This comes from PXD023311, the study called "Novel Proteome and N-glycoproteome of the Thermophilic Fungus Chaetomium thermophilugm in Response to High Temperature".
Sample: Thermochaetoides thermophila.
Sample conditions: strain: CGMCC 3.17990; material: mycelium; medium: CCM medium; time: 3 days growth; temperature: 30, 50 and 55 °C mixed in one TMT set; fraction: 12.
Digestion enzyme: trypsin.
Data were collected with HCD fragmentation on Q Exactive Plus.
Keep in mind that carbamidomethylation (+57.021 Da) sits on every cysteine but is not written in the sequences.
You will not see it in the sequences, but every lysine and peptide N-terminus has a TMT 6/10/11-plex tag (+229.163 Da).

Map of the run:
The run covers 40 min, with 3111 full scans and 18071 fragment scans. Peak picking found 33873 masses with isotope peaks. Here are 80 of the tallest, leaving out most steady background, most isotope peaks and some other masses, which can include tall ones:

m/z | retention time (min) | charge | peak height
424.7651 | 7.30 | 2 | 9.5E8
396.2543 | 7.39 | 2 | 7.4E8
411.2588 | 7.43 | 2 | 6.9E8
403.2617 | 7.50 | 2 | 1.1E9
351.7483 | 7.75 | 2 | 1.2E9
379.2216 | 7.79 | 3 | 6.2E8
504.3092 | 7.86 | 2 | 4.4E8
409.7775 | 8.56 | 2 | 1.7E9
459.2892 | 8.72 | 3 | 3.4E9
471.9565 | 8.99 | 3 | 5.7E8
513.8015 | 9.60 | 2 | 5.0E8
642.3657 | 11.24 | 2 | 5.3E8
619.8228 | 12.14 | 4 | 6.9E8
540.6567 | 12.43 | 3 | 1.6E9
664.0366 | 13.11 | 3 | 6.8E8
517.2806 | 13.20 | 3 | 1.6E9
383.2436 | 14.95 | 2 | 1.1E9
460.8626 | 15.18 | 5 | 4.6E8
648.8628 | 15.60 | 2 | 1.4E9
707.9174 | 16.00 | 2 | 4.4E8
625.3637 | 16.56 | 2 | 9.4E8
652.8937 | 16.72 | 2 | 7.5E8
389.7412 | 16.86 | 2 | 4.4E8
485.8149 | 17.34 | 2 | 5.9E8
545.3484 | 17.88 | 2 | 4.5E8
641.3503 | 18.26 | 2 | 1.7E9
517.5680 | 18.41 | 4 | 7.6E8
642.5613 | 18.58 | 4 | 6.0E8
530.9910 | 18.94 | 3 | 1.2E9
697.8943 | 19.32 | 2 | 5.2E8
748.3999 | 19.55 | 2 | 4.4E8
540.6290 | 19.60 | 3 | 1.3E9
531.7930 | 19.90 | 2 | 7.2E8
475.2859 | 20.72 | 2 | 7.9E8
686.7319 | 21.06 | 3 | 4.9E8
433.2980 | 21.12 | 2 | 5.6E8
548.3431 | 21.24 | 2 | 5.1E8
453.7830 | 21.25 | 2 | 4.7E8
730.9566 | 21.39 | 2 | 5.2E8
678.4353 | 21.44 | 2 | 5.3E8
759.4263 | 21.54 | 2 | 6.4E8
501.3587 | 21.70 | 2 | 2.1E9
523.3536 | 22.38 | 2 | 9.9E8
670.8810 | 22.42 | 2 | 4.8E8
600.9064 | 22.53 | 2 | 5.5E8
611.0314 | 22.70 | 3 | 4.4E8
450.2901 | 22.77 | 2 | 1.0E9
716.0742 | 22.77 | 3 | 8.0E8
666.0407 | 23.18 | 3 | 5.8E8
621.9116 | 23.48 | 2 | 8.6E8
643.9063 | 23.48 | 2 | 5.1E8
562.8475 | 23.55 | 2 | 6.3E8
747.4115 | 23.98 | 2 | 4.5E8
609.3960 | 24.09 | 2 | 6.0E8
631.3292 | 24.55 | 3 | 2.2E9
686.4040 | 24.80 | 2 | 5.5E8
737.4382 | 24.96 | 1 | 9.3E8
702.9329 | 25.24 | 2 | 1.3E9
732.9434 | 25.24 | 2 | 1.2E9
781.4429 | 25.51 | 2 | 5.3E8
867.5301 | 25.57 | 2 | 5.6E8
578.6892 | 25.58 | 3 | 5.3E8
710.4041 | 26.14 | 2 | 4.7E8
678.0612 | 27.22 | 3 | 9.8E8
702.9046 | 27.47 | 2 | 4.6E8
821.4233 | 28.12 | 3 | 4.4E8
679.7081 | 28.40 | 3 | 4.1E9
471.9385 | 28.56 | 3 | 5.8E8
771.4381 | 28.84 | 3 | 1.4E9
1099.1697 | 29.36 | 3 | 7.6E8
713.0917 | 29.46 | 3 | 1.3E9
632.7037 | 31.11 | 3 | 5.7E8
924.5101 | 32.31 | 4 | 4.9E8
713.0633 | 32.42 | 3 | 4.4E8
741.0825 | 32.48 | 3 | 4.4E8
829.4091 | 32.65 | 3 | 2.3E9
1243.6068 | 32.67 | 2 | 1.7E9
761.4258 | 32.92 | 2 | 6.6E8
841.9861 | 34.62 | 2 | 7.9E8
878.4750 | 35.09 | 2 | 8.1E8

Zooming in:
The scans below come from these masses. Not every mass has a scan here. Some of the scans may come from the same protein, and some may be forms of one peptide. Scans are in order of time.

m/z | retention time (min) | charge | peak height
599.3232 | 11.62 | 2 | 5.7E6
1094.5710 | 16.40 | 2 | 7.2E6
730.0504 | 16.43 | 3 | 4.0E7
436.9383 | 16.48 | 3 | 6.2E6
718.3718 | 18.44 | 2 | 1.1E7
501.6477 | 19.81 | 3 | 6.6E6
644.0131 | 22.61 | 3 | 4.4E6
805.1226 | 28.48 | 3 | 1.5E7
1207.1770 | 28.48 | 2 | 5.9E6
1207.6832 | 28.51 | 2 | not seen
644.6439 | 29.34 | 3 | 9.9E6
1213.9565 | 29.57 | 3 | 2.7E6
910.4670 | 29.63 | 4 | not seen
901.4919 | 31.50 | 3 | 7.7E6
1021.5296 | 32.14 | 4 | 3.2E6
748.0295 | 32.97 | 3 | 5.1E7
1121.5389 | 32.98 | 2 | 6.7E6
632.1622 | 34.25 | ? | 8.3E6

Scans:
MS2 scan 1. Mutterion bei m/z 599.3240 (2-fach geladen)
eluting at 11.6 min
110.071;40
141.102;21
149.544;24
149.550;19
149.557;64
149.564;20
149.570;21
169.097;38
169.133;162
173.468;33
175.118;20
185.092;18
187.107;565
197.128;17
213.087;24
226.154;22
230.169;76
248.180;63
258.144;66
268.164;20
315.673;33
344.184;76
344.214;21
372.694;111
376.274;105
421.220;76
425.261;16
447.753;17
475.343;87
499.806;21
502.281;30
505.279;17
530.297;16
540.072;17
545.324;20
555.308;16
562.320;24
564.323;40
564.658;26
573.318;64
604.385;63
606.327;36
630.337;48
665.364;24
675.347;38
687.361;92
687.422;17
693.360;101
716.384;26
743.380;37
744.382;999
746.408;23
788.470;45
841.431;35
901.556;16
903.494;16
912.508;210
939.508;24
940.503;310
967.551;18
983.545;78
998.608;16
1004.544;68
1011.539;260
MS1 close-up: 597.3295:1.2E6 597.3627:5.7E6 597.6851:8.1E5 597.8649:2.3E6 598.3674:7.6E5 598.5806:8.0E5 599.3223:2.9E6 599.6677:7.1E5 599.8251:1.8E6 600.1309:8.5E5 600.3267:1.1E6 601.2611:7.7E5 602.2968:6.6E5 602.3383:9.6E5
Fragment ions: y2+ 187.107 | y3+ 258.144 | b2+ 344.214 | b4+ 502.281 | b5+ 573.318 | b6+ 630.337 | b7+ 687.361 | b8+ 744.382 | b9+ 841.431 | b10+ 940.503 | b11+ 1011.539 | y2-H2O+ 169.097 | b5-H2O+ 555.308 | a5+ 545.324 | a8+ 716.384 | a10+ 912.508 | a11+ 983.545 | int. PV-CO 169.133 | int. PV 197.128 | int. PVA 268.164 | tag ion 230.169
Best match: GGGTAGGGPVAPA
Confidence: 99%
Source protein: Chromosome transmission fidelity protein 4 (CTHT_0005470, G0RY54, Chaetomium thermophilum)

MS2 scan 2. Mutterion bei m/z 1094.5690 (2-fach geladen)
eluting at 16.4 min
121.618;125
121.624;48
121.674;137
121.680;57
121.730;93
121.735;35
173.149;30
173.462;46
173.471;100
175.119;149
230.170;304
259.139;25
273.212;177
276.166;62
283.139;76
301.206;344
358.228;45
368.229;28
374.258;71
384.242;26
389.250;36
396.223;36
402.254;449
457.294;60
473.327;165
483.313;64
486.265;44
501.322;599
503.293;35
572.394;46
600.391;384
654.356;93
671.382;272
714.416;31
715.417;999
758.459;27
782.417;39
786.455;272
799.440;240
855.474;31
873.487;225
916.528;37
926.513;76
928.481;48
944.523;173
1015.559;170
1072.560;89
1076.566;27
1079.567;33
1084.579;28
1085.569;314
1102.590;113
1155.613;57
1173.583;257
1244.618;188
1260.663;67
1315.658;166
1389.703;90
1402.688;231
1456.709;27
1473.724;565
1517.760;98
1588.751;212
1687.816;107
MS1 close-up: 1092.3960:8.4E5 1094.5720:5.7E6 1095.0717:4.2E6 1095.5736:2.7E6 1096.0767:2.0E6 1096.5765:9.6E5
Fragment ions: y1+ 175.119 | y2+ 276.166 | y3+ 389.250 | y4+ 503.293 | y6+ 671.382 | y7+ 799.440 | y8+ 928.481 | y11+ 1173.583 | y12+ 1244.618 | y13+ 1315.658 | y14+ 1402.688 | y15+ 1473.724 | y16+ 1588.751 | y17+ 1687.816 | b1+ 301.206 | b2+ 402.254 | b3+ 501.322 | b4+ 600.391 | b5+ 715.417 | b6+ 786.455 | b7+ 873.487 | b8+ 944.523 | b9+ 1015.559 | b10+ 1102.590 | b12+ 1260.663 | b13+ 1389.703 | b14+ 1517.760 | y2-NH3+ 259.139 | y4-NH3+ 486.265 | y6-NH3+ 654.356 | y7-NH3+ 782.417 | y15-NH3+ 1456.709 | b2-H2O+ 384.242 | b3-H2O+ 483.313 | b7-H2O+ 855.474 | b8-H2O+ 926.513 | b10-H2O+ 1084.579 | b11-H2O+ 1155.613 | a1+ 273.212 | a2+ 374.258 | a3+ 473.327 | a4+ 572.394 | a6+ 758.459 | a8+ 916.528 | precursor-H2O++ 1085.569 | int. PAN 283.139 | int. PANI 396.223 | tag ion 230.170
Best match: ATVVDASAASASEQPANITR
Confidence: 99%
Source protein: Large ribosomal subunit protein uL4m (CTHT_0028910, G0S7V1, Chaetomium thermophilum)

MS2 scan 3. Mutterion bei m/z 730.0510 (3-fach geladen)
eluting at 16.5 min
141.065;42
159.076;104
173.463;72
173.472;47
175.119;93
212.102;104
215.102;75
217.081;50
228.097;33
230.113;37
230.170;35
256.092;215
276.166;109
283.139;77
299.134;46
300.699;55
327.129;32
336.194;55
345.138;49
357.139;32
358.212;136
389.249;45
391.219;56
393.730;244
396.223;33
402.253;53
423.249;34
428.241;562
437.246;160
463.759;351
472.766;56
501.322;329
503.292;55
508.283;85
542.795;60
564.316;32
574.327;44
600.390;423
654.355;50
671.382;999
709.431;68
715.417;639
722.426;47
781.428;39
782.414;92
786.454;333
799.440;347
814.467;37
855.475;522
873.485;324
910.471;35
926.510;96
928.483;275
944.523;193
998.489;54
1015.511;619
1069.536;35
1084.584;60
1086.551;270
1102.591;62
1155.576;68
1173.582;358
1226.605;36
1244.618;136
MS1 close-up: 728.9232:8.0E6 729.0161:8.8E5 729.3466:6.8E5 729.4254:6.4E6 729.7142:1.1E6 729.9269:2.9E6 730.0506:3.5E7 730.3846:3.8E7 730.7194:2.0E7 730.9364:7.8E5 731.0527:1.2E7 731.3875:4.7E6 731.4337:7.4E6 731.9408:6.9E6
The same neutral mass as scan 2, in a different charge state and at about the same time. The peaks in common include that scan's y2+, y3+, y4+, y6+, y7+, y8+, y11+ and y12+.
Fragment ions: y1+ 175.119 | y2+ 276.166 | y3+ 389.249 | y4+ 503.292 | y5+ 574.327 | y6+ 671.382 | y6++ 336.194 | y7+ 799.440 | y8+ 928.483 | y9+ 1015.511 | y10+ 1086.551 | y11+ 1173.582 | y12+ 1244.618 | b2+ 402.253 | b3+ 501.322 | b4+ 600.390 | b5+ 715.417 | b6+ 786.454 | b7+ 873.485 | b8+ 944.523 | b10+ 1102.591 | y6-NH3+ 654.355 | y7-H2O+ 781.428 | y7-NH3+ 782.414 | y7-H2O++ 391.219 | y8-H2O+ 910.471 | y9-NH3+ 998.489 | y11-H2O+ 1155.576 | y12-H2O+ 1226.605 | b7-H2O+ 855.475 | b8-H2O+ 926.510 | b10-H2O+ 1084.584 | int. AS-H2O 141.065 | int. AS 159.076 | int. ASA-H2O 212.102 | int. VD 215.102 | int. SE 217.081 | int. ASA 230.113 | int. PAN 283.139 | int. SEQ-H2O 327.129 | int. SEQ 345.138 | int. PANI 396.223 | tag ion 230.170
Best match: ATVVDASAASASEQPANITR
Confidence: 99%
Source protein: Large ribosomal subunit protein uL4m (CTHT_0028910, G0S7V1, Chaetomium thermophilum)

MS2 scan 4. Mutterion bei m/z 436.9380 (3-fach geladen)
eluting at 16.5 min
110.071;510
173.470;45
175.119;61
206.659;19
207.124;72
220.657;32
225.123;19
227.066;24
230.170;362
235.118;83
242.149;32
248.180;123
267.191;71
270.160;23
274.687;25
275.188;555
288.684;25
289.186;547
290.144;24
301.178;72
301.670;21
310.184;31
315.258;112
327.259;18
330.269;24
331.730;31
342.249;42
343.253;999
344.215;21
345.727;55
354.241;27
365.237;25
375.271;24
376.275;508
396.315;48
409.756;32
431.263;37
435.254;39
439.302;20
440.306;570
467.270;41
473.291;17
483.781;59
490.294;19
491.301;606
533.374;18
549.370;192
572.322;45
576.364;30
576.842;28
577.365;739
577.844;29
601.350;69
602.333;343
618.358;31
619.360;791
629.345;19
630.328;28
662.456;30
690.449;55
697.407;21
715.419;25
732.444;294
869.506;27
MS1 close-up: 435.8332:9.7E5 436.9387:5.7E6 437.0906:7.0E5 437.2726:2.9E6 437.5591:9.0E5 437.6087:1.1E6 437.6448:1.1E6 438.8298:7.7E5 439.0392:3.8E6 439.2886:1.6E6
Fragment ions: y1+ 376.275 | y2+ 491.301 | y3+ 619.360 | y3++ 310.184 | y4+ 732.444 | y5+ 869.506 | y5++ 435.254 | y6++ 483.781 | b1+ 343.253 | b2+ 440.306 | b3+ 577.365 | b3++ 289.186 | b4+ 690.449 | b4++ 345.727 | b5++ 409.756 | b6++ 467.270 | y2-H2O+ 473.291 | y3-H2O+ 601.350 | y3-NH3+ 602.333 | y3-H2O++ 301.178 | y3-NH3++ 301.670 | y4-NH3+ 715.419 | a1+ 315.258 | a3+ 549.370 | a4+ 662.456 | precursor-NH3+++ 431.263 | int. PH-CO 207.124 | int. PH 235.118 | int. LQ 242.149 | imm. H 110.071 | tag ion 230.170
Best match: LPHLQDK
Confidence: 99%
Source protein: Glutamate--tRNA ligase, mitochondrial (CTHT_0026980, G0S6V2, Chaetomium thermophilum)

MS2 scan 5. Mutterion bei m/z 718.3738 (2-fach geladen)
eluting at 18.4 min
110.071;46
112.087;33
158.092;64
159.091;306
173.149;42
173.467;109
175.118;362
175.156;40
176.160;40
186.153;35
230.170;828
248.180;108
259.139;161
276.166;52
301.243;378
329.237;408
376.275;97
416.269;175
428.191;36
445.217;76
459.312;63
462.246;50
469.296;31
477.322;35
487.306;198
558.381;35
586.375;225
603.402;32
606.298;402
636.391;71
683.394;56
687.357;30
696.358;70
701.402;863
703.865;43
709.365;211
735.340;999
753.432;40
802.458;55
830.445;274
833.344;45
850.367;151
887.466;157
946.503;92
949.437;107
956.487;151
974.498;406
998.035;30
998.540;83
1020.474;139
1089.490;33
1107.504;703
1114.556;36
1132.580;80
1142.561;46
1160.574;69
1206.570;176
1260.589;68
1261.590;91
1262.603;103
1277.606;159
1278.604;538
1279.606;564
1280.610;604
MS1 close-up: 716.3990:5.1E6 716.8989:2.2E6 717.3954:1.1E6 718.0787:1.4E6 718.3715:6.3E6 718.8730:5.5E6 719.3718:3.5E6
Fragment ions: y1+ 175.118 | y2+ 276.166 | y3+ 462.246 | y5+ 606.298 | y6+ 735.340 | y7+ 850.367 | y8+ 949.437 | y9+ 1020.474 | y10+ 1107.504 | b1+ 329.237 | b2+ 416.269 | b3+ 487.306 | b4+ 586.375 | b5+ 701.402 | b6+ 830.445 | b7+ 887.466 | b8+ 974.498 | b9+ 1160.574 | y1-NH3+ 158.092 | y2-NH3+ 259.139 | y3-NH3+ 445.217 | y7-NH3+ 833.344 | y10-H2O+ 1089.490 | b3-H2O+ 469.296 | b5-H2O+ 683.394 | b8-H2O+ 956.487 | b9-H2O+ 1142.561 | a1+ 301.243 | a3+ 459.312 | a4+ 558.381 | a8+ 946.503 | a9+ 1132.580 | precursor-H2O++ 709.365 | imm. R-NH3 112.087 | imm. W 159.091 | tag ion 230.170
Best match: VSAVDEGSWTR
Confidence: 99%
Source protein: Glutamate--tRNA ligase, mitochondrial (CTHT_0026980, G0S6V2, Chaetomium thermophilum)

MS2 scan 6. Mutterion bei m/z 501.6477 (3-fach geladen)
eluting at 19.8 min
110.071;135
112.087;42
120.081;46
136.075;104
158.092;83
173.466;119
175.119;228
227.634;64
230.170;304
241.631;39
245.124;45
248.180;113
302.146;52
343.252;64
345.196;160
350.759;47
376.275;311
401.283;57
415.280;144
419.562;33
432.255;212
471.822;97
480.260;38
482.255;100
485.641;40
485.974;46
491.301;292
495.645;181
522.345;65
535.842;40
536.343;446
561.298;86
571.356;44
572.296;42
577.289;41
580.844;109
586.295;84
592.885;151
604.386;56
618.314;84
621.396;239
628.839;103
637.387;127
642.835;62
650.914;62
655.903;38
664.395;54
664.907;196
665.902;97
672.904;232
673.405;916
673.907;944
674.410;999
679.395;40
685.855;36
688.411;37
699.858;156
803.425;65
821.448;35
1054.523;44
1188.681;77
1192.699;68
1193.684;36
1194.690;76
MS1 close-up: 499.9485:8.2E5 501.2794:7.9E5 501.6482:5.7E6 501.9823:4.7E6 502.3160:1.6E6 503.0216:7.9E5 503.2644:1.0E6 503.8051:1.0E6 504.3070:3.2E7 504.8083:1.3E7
Fragment ions: y1+ 175.119 | y4+ 432.255 | y5+ 561.298 | y7+ 803.425 | y8++ 580.844 | b1+ 343.252 | b2++ 350.759 | b3++ 415.280 | b4++ 471.822 | b5++ 536.343 | b6++ 592.885 | b7++ 621.396 | b8++ 664.907 | y1-NH3+ 158.092 | y2-NH3+ 245.124 | y3-NH3+ 302.146 | b8-H2O++ 655.903 | precursor-H2O+++ 495.645 | imm. R-NH3 112.087 | tag ion 230.170
Best match: LKELELGSR
Confidence: 99%
Source protein: Glutamate--tRNA ligase, mitochondrial (CTHT_0026980, G0S6V2, Chaetomium thermophilum)

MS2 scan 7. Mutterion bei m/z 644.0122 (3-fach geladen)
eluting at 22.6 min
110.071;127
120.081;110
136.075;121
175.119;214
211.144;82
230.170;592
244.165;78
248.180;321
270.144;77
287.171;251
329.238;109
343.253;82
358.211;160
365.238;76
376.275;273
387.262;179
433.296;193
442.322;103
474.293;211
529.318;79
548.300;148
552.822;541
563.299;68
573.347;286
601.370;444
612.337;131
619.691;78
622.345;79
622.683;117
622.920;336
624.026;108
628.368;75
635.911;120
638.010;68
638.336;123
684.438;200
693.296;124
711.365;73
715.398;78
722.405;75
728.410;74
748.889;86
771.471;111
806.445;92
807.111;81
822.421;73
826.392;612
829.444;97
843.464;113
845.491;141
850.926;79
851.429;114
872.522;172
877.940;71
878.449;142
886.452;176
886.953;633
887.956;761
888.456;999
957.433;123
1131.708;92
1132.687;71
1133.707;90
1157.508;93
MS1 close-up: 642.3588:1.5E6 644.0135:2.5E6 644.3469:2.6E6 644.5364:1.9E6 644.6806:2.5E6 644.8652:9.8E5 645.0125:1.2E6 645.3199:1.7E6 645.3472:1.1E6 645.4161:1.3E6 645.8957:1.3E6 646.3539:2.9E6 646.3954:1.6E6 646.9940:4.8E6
Fragment ions: y1+ 175.119 | y4++ 387.262 | y7++ 552.822 | y10++ 748.889 | y11++ 822.421 | b3+ 548.300 | b4+ 711.365 | b5+ 826.392 | b6+ 957.433 | b8+ 1157.508 | precursor-H2O+++ 638.010 | precursor-NH3+++ 638.336 | imm. F 120.081 | imm. Y 136.075 | tag ion 230.170
Best match: GFNYDMAEQLKR
Confidence: 99%
Source protein: Putative chromatin structure remodeling complex protein (CTHT_0037900, G0S882, Chaetomium thermophilum)

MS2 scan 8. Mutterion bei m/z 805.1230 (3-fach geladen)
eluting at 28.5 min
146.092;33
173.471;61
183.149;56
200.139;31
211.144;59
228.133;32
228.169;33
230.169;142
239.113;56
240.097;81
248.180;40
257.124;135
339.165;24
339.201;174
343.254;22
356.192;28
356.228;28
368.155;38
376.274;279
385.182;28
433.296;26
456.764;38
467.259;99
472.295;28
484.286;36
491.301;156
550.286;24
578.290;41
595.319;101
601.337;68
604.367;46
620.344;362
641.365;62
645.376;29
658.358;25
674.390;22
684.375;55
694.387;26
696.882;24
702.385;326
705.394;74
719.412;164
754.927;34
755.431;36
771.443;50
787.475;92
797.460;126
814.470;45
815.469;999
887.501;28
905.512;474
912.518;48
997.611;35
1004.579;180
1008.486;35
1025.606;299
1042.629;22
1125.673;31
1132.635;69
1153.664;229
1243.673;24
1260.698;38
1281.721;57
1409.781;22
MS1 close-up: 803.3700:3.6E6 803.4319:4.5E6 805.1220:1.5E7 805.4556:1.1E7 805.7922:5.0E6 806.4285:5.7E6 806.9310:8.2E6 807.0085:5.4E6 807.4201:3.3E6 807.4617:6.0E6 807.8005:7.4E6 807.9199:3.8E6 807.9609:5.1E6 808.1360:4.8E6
Fragment ions: y1+ 376.274 | y2+ 491.301 | y3+ 620.344 | y4+ 719.412 | y6+ 905.512 | y7+ 1004.579 | y8+ 1132.635 | y9+ 1260.698 | b1+ 343.254 | b2+ 472.295 | b3+ 601.337 | b4+ 702.385 | b5+ 815.469 | b6+ 912.518 | b7+ 1025.606 | b8+ 1153.664 | b9+ 1281.721 | b10+ 1409.781 | y6-H2O+ 887.501 | y9-NH3+ 1243.673 | b4-H2O+ 684.375 | b5-H2O+ 797.460 | a4+ 674.390 | a5+ 787.475 | a7+ 997.611 | a8+ 1125.673 | int. LP-CO 183.149 | int. QV-CO 200.139 | int. LP 211.144 | int. QV 228.133 | int. QQ 257.124 | int. PLQ 339.201 | int. QQV 356.192 | int. QQQ 385.182 | int. PLQQ 467.259 | int. PLQQQ 595.319 | int. PLQQQV 694.387 | tag ion 230.169
Best match: LEETLPLQQQVVSVEDK
Confidence: 99%
Source protein: Importin-95 (CTHT_0012280, G0S143, Chaetomium thermophilum)

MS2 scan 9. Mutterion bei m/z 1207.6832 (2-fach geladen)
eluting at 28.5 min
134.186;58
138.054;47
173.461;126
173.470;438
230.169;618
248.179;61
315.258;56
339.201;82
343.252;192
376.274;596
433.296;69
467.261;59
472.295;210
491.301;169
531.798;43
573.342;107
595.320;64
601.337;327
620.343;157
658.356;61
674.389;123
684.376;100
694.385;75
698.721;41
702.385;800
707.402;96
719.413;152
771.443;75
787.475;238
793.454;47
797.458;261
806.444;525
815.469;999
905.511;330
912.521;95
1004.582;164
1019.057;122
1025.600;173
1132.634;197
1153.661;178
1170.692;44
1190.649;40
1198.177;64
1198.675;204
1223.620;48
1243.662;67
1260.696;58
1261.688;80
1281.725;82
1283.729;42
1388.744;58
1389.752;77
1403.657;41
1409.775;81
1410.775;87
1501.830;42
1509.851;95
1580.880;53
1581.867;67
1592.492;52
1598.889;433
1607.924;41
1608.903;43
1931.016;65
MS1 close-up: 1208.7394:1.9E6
Fragment ions: y1+ 376.274 | y2+ 491.301 | y3+ 620.343 | y4+ 719.413 | y5+ 806.444 | y6+ 905.511 | y7+ 1004.582 | y8+ 1132.634 | y9+ 1260.696 | y10+ 1388.744 | y11+ 1501.830 | y12+ 1598.889 | b1+ 343.252 | b2+ 472.295 | b3+ 601.337 | b4+ 702.385 | b5+ 815.469 | b6+ 912.521 | b7+ 1025.600 | b8+ 1153.661 | b9+ 1281.725 | b10+ 1409.775 | b12+ 1607.924 | y9-NH3+ 1243.662 | y12-H2O+ 1580.880 | y12-NH3+ 1581.867 | b4-H2O+ 684.376 | b5-H2O+ 797.458 | a1+ 315.258 | a3+ 573.342 | a4+ 674.389 | a5+ 787.475 | precursor-H2O++ 1198.177 | precursor-NH3++ 1198.675 | int. PLQ 339.201 | int. PLQQ 467.261 | int. PLQQQ 595.320 | int. PLQQQV 694.385 | tag ion 230.169 | y10+ 13C 1389.752 | b10+ 13C 1410.775
Best match: LEETLPLQQQVVSVEDK isolated at M+1
Confidence: 99%
Source protein: Importin-95 (CTHT_0012280, G0S143, Chaetomium thermophilum)

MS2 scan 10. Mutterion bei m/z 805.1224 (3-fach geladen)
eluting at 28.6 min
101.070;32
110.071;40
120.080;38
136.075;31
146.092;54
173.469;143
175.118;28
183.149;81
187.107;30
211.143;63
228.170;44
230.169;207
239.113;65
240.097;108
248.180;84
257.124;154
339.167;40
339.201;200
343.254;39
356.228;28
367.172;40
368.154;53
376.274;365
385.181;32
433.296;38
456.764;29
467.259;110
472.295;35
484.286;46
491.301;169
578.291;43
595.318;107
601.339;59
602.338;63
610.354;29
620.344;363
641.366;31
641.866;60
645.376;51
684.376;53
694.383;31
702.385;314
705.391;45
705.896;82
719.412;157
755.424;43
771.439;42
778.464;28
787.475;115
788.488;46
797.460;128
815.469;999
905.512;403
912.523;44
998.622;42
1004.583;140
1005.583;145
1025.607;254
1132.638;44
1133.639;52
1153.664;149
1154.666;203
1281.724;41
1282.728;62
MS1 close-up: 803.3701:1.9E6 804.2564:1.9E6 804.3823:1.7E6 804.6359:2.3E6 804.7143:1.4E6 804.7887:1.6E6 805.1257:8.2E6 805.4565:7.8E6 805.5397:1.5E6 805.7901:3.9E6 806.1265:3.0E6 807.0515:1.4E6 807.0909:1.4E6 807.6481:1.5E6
Same precursor as scan 8 and at about the same time. The peaks in common include that scan's b9+, y1+, y2+, y3+, y4+, y6+, y7+ and y8+.
Fragment ions: y1+ 376.274 | y2+ 491.301 | y3+ 620.344 | y4+ 719.412 | y6+ 905.512 | y7+ 1004.583 | y8+ 1132.638 | b1+ 343.254 | b2+ 472.295 | b3+ 601.339 | b4+ 702.385 | b5+ 815.469 | b6+ 912.523 | b7+ 1025.607 | b8+ 1153.664 | b9+ 1281.724 | y3-H2O+ 602.338 | b4-H2O+ 684.376 | b5-H2O+ 797.460 | a5+ 787.475 | int. LP-CO 183.149 | int. VS 187.107 | int. LP 211.143 | int. QQ 257.124 | int. PLQ 339.201 | int. QQQ 385.181 | int. PLQQ 467.259 | int. PLQQQ 595.318 | int. PLQQQV 694.383 | imm. Q 101.070 | tag ion 230.169 | y7+ 13C 1005.583 | y8+ 13C 1133.639 | b8+ 13C 1154.666 | b9+ 13C 1282.728
Best match: LEETLPLQQQVVSVEDK
Confidence: 99%
Source protein: Importin-95 (CTHT_0012280, G0S143, Chaetomium thermophilum)

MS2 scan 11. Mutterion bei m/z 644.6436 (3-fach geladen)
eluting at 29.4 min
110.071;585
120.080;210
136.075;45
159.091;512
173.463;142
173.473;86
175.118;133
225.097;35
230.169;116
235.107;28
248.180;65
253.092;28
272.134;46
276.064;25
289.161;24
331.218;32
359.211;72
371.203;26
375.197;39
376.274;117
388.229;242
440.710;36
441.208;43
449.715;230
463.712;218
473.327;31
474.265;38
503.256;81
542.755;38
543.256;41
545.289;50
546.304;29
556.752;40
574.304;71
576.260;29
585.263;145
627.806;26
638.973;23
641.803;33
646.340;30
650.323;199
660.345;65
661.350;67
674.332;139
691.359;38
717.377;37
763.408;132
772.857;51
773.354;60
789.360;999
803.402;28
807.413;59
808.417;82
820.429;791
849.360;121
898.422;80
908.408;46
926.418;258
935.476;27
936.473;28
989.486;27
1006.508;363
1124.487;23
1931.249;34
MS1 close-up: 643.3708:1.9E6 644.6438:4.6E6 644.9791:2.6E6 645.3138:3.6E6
Fragment ions: y1+ 175.118 | y2+ 289.161 | y3+ 388.229 | y4+ 503.256 | y5+ 650.323 | y6+ 763.408 | y7+ 820.429 | y8+ 1006.508 | b1+ 359.211 | b2+ 545.289 | b3+ 674.332 | b4+ 789.360 | b5+ 926.418 | b5++ 463.712 | b6++ 556.752 | b7++ 585.263 | b8++ 641.803 | b10++ 772.857 | y2-NH3+ 272.134 | y3-NH3+ 371.203 | y7-NH3+ 803.402 | y8-NH3+ 989.486 | b5-H2O+ 908.408 | b7-H2O++ 576.260 | a1+ 331.218 | a3+ 646.340 | a5+ 898.422 | precursor-NH3+++ 638.973 | int. DH-CO 225.097 | int. DH 253.092 | imm. H 110.071 | imm. F 120.080 | imm. W 159.091 | tag ion 230.169 | b10++ 13C 773.354
Best match: EWEDHWGLFDVNR
Confidence: 99%
Source protein: glucan endo-1,3-beta-D-glucosidase (CTHT_0003990, G0RZS2, Chaetomium thermophilum)
Apparently also in the isolation window: ASGECDFQFWVAER (3+), giving y3+ 375.197 | y4+ 474.265 | b4+ 574.304 | y5+ 660.345 | y6+ 807.413 | b6+ 849.360 | y7+ 935.476 | b8+ 1124.487

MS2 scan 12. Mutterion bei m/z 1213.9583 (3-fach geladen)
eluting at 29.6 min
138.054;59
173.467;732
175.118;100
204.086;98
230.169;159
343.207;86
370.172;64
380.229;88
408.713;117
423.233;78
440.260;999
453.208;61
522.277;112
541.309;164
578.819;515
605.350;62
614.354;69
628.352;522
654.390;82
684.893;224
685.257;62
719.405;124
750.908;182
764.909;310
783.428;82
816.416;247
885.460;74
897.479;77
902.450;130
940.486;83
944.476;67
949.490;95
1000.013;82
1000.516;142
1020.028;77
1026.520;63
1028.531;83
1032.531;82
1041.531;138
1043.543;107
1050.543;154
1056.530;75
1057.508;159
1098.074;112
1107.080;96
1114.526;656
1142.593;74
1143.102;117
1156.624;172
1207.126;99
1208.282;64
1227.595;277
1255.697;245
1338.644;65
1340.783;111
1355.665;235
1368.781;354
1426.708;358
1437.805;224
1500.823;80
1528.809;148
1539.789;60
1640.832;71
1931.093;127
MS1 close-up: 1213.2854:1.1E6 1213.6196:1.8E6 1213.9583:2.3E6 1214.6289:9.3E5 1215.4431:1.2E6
Fragment ions: y1+ 175.118 | y3+ 343.207 | y4+ 440.260 | y5+ 541.309 | y6+ 654.390 | y7+ 783.428 | y8+ 897.479 | y9+ 1057.508 | y10+ 1114.526 | y12+ 1355.665 | y13+ 1426.708 | y14+ 1539.789 | y15+ 1640.832 | b4+ 816.416 | b4++ 408.713 | b5+ 944.476 | b6+ 1043.543 | b6++ 522.277 | b7+ 1156.624 | b7++ 578.819 | b8+ 1255.697 | b8++ 628.352 | b9+ 1368.781 | b9++ 684.893 | b10+ 1528.809 | b10++ 764.909 | b13++ 885.460 | b14++ 949.490 | b15++ 1000.013 | b16++ 1050.543 | b17++ 1107.080 | b18++ 1142.593 | y4-NH3+ 423.233 | y12-NH3+ 1338.644 | b6-NH3+ 1026.520 | b14-H2O++ 940.486 | b16-H2O++ 1041.531 | b17-H2O++ 1098.074 | a9+ 1340.783 | a10+ 1500.823 | int. PGSQ 370.172 | tag ion 230.169 | b15++ 13C 1000.516 | b18++ 13C 1143.102
Best match: WREDQVLVICPGSQTTLAQLGCNELTPPAR isolated at M+1
Confidence: 99%
Source protein: Putative chromatin structure remodeling complex protein (CTHT_0037900, G0S882, Chaetomium thermophilum)

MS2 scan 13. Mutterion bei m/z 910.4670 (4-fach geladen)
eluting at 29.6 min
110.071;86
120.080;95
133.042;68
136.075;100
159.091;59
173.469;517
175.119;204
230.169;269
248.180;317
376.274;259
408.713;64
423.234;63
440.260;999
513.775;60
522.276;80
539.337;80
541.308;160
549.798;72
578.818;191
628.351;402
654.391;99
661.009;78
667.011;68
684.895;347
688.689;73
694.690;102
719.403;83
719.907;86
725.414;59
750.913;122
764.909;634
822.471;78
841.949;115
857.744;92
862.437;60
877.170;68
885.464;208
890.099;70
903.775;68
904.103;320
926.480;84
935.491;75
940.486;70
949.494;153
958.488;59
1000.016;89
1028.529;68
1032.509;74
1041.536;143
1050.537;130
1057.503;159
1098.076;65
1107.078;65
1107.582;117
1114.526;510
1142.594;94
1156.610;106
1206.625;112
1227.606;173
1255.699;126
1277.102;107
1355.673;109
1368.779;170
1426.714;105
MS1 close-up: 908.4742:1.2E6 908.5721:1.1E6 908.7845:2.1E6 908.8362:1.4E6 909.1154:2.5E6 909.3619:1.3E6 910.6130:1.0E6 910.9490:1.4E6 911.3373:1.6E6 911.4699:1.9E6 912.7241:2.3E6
Fragment ions: y1+ 175.119 | y4+ 440.260 | y5+ 541.308 | y6+ 654.391 | y9+ 1057.503 | y10+ 1114.526 | y11+ 1227.606 | y12+ 1355.673 | y13+ 1426.714 | b4++ 408.713 | b6++ 522.276 | b7++ 578.818 | b8+ 1255.699 | b8++ 628.351 | b9+ 1368.779 | b9++ 684.895 | b10++ 764.909 | b12++ 841.949 | b13++ 885.464 | b14++ 949.494 | b15++ 1000.016 | b16++ 1050.537 | b17++ 1107.078 | b18++ 1142.594 | b19++ 1206.625 | y4-NH3+ 423.234 | y16-H2O++ 862.437 | b14-H2O++ 940.486 | b16-H2O++ 1041.536 | b17-H2O++ 1098.076 | imm. C(cam) 133.042 | imm. W 159.091 | tag ion 230.169 | b17++ 13C 1107.582
Best match: WREDQVLVICPGSQTTLAQLGCNELTPPAR
Confidence: 99%
Source protein: Putative chromatin structure remodeling complex protein (CTHT_0037900, G0S882, Chaetomium thermophilum)

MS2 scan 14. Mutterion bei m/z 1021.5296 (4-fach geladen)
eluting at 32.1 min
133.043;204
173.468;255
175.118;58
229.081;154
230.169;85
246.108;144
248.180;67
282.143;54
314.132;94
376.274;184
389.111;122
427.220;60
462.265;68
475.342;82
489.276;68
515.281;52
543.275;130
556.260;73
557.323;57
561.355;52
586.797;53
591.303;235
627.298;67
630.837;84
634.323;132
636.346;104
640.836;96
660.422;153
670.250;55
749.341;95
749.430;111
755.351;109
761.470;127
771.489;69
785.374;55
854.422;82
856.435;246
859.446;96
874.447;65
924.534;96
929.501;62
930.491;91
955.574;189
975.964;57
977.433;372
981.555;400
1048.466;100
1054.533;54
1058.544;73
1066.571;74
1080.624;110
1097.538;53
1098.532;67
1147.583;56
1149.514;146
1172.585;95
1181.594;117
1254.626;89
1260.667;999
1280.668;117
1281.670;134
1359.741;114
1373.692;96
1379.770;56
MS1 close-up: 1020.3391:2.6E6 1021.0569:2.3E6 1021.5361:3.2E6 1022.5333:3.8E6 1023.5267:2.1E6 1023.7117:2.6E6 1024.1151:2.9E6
Fragment ions: y1+ 175.118 | y4+ 462.265 | y7+ 749.341 | y9+ 977.433 | y10+ 1048.466 | y11+ 1149.514 | b7+ 859.446 | b8+ 930.491 | b9+ 1058.544 | b10+ 1172.585 | b19++ 1097.538 | b22++ 1254.626 | tag ion 230.169
Best match: FAGEPGAAQNPLTPHFNQSVTNLLTVTAPMN[Deamidated]GDSTVR
Confidence: 90%
Source protein: Importin-95 (CTHT_0012280, G0S143, Chaetomium thermophilum)

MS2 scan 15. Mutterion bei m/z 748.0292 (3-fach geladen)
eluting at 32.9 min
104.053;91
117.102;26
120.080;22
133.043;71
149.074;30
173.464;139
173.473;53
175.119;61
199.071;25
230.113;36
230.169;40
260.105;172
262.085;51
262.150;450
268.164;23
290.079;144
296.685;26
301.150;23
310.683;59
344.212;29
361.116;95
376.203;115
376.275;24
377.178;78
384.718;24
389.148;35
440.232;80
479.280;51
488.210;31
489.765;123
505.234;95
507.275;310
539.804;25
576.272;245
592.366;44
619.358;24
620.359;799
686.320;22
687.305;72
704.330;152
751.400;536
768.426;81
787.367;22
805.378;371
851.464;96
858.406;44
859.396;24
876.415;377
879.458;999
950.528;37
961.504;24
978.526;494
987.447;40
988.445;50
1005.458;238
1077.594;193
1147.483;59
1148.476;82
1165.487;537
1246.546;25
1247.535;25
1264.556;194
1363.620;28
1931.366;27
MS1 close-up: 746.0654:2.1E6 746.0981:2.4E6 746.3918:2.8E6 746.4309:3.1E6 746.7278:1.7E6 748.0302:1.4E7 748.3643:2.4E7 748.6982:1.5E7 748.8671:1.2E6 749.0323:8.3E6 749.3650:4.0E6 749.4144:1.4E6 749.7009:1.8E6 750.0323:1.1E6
Fragment ions: y1+ 175.119 | y2+ 262.150 | y3+ 377.178 | y4+ 505.234 | y5+ 576.272 | y6+ 704.330 | y7+ 805.378 | y8+ 876.415 | y9+ 1005.458 | y10+ 1165.487 | y11+ 1264.556 | y12+ 1363.620 | b1+ 344.212 | b2+ 507.275 | b3+ 620.359 | b4+ 751.400 | b5+ 879.458 | b6+ 978.526 | b7+ 1077.594 | y4-NH3+ 488.210 | y6-H2O+ 686.320 | y6-NH3+ 687.305 | y7-H2O+ 787.367 | y8-H2O+ 858.406 | y8-NH3+ 859.396 | y9-H2O+ 987.447 | y10-H2O+ 1147.483 | y11-H2O+ 1246.546 | y11-NH3+ 1247.535 | b6-NH3+ 961.504 | a2+ 479.280 | a3+ 592.366 | a5+ 851.464 | a6+ 950.528 | int. TQ 230.113 | int. MQ 260.105 | int. CE-CO 262.085 | int. CE 290.079 | int. ATQ 301.150 | int. CEA 361.116 | int. VCE 389.148 | imm. M 104.053 | imm. C(cam) 133.043 | tag ion 230.169
Best match: NYIMQVVCEATQAQDSR
Confidence: 99%
Source protein: Importin-95 (CTHT_0012280, G0S143, Chaetomium thermophilum)

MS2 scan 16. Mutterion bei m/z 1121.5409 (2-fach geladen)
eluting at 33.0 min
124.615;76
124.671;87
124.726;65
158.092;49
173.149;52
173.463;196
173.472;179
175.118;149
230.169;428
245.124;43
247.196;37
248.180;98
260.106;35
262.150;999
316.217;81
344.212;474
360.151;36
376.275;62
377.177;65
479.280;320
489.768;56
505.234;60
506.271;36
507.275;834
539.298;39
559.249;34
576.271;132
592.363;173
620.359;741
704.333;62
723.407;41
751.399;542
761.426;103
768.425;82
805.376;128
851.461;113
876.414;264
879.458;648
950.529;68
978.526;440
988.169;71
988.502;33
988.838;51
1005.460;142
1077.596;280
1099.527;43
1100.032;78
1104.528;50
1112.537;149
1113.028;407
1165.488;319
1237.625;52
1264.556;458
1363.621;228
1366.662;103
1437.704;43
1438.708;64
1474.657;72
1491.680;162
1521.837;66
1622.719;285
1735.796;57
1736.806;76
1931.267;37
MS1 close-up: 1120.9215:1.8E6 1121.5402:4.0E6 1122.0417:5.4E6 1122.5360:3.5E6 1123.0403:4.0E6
The same neutral mass as scan 15, at another charge and at about the same time. The peaks in common include scan 15's y5+, y6+, y7+, y8+, y9+, y10+, y11+ and y12+.
Fragment ions: y1+ 175.118 | y2+ 262.150 | y3+ 377.177 | y4+ 505.234 | y5+ 576.271 | y6+ 704.333 | y7+ 805.376 | y8+ 876.414 | y9+ 1005.460 | y10+ 1165.488 | y11+ 1264.556 | y12+ 1363.621 | y13+ 1491.680 | y14+ 1622.719 | y15+ 1735.796 | b1+ 344.212 | b2+ 507.275 | b3+ 620.359 | b4+ 751.399 | b5+ 879.458 | b6+ 978.526 | b7+ 1077.596 | b8+ 1237.625 | b9+ 1366.662 | b10+ 1437.704 | y1-NH3+ 158.092 | y2-NH3+ 245.124 | y3-NH3+ 360.151 | y5-NH3+ 559.249 | y13-NH3+ 1474.657 | a1+ 316.217 | a2+ 479.280 | a3+ 592.363 | a4+ 723.407 | a5+ 851.461 | a6+ 950.529 | precursor-H2O++ 1112.537 | precursor-NH3++ 1113.028 | int. MQ 260.106 | tag ion 230.169 | b10+ 13C 1438.708 | y15+ 13C 1736.806
Best match: NYIMQVVCEATQAQDSR
Confidence: 99%
Source protein: Importin-95 (CTHT_0012280, G0S143, Chaetomium thermophilum)

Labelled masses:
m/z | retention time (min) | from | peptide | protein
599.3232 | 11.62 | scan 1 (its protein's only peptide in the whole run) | GGGTAGGGPVAPA | Chromosome transmission fidelity protein 4 (G0RY54) (rests on one peptide)
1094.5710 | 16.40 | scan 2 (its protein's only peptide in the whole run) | ATVVDASAASASEQPANITR | Large ribosomal subunit protein uL4m (G0S7V1) (rests on one peptide)
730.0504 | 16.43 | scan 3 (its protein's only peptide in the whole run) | ATVVDASAASASEQPANITR | Large ribosomal subunit protein uL4m (G0S7V1) (rests on one peptide)
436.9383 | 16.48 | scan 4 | LPHLQDK | Glutamate--tRNA ligase, mitochondrial (G0S6V2)
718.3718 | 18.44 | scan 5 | VSAVDEGSWTR | Glutamate--tRNA ligase, mitochondrial (G0S6V2)
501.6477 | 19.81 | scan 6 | LKELELGSR | Glutamate--tRNA ligase, mitochondrial (G0S6V2)
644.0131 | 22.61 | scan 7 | GFNYDMAEQLKR | Putative chromatin structure remodeling complex protein (G0S882)
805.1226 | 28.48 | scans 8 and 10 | LEETLPLQQQVVSVEDK | Importin-95 (G0S143)
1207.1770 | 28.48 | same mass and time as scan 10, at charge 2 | LEETLPLQQQVVSVEDK | Importin-95 (G0S143)
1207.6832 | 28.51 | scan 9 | LEETLPLQQQVVSVEDK isolated at M+1 | Importin-95 (G0S143)
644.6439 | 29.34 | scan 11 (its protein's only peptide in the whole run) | EWEDHWGLFDVNR | glucan endo-1,3-beta-D-glucosidase (G0RZS2) (rests on one peptide)
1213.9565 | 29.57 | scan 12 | WREDQVLVICPGSQTTLAQLGCNELTPPAR isolated at M+1 | Putative chromatin structure remodeling complex protein (G0S882)
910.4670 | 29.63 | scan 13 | WREDQVLVICPGSQTTLAQLGCNELTPPAR | Putative chromatin structure remodeling complex protein (G0S882)
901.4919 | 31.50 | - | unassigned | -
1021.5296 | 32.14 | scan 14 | FAGEPGAAQNPLTPHFNQSVTNLLTVTAPMN[Deamidated]GDSTVR | Importin-95 (G0S143)
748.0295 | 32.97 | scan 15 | NYIMQVVCEATQAQDSR | Importin-95 (G0S143)
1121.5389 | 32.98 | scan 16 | NYIMQVVCEATQAQDSR | Importin-95 (G0S143)
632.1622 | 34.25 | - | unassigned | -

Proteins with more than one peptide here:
- Scans 4, 5 and 6: 3 peptides of Glutamate--tRNA ligase, mitochondrial (CTHT_0026980, G0S6V2, Chaetomium thermophilum). These scans cover residues 374-380, 492-500 and 531-541 of its 630 residues.
- Scans 7, 12 and 13: 2 peptides of Putative chromatin structure remodeling complex protein (CTHT_0037900, G0S882, Chaetomium thermophilum). These scans cover residues 8-37 and 228-239 of its 819 residues.
- Scans 8, 9, 10, 14, 15 and 16: 3 peptides of Importin-95 (CTHT_0012280, G0S143, Chaetomium thermophilum). These scans cover residues 223-239, 486-522 and 555-571 of its 877 residues.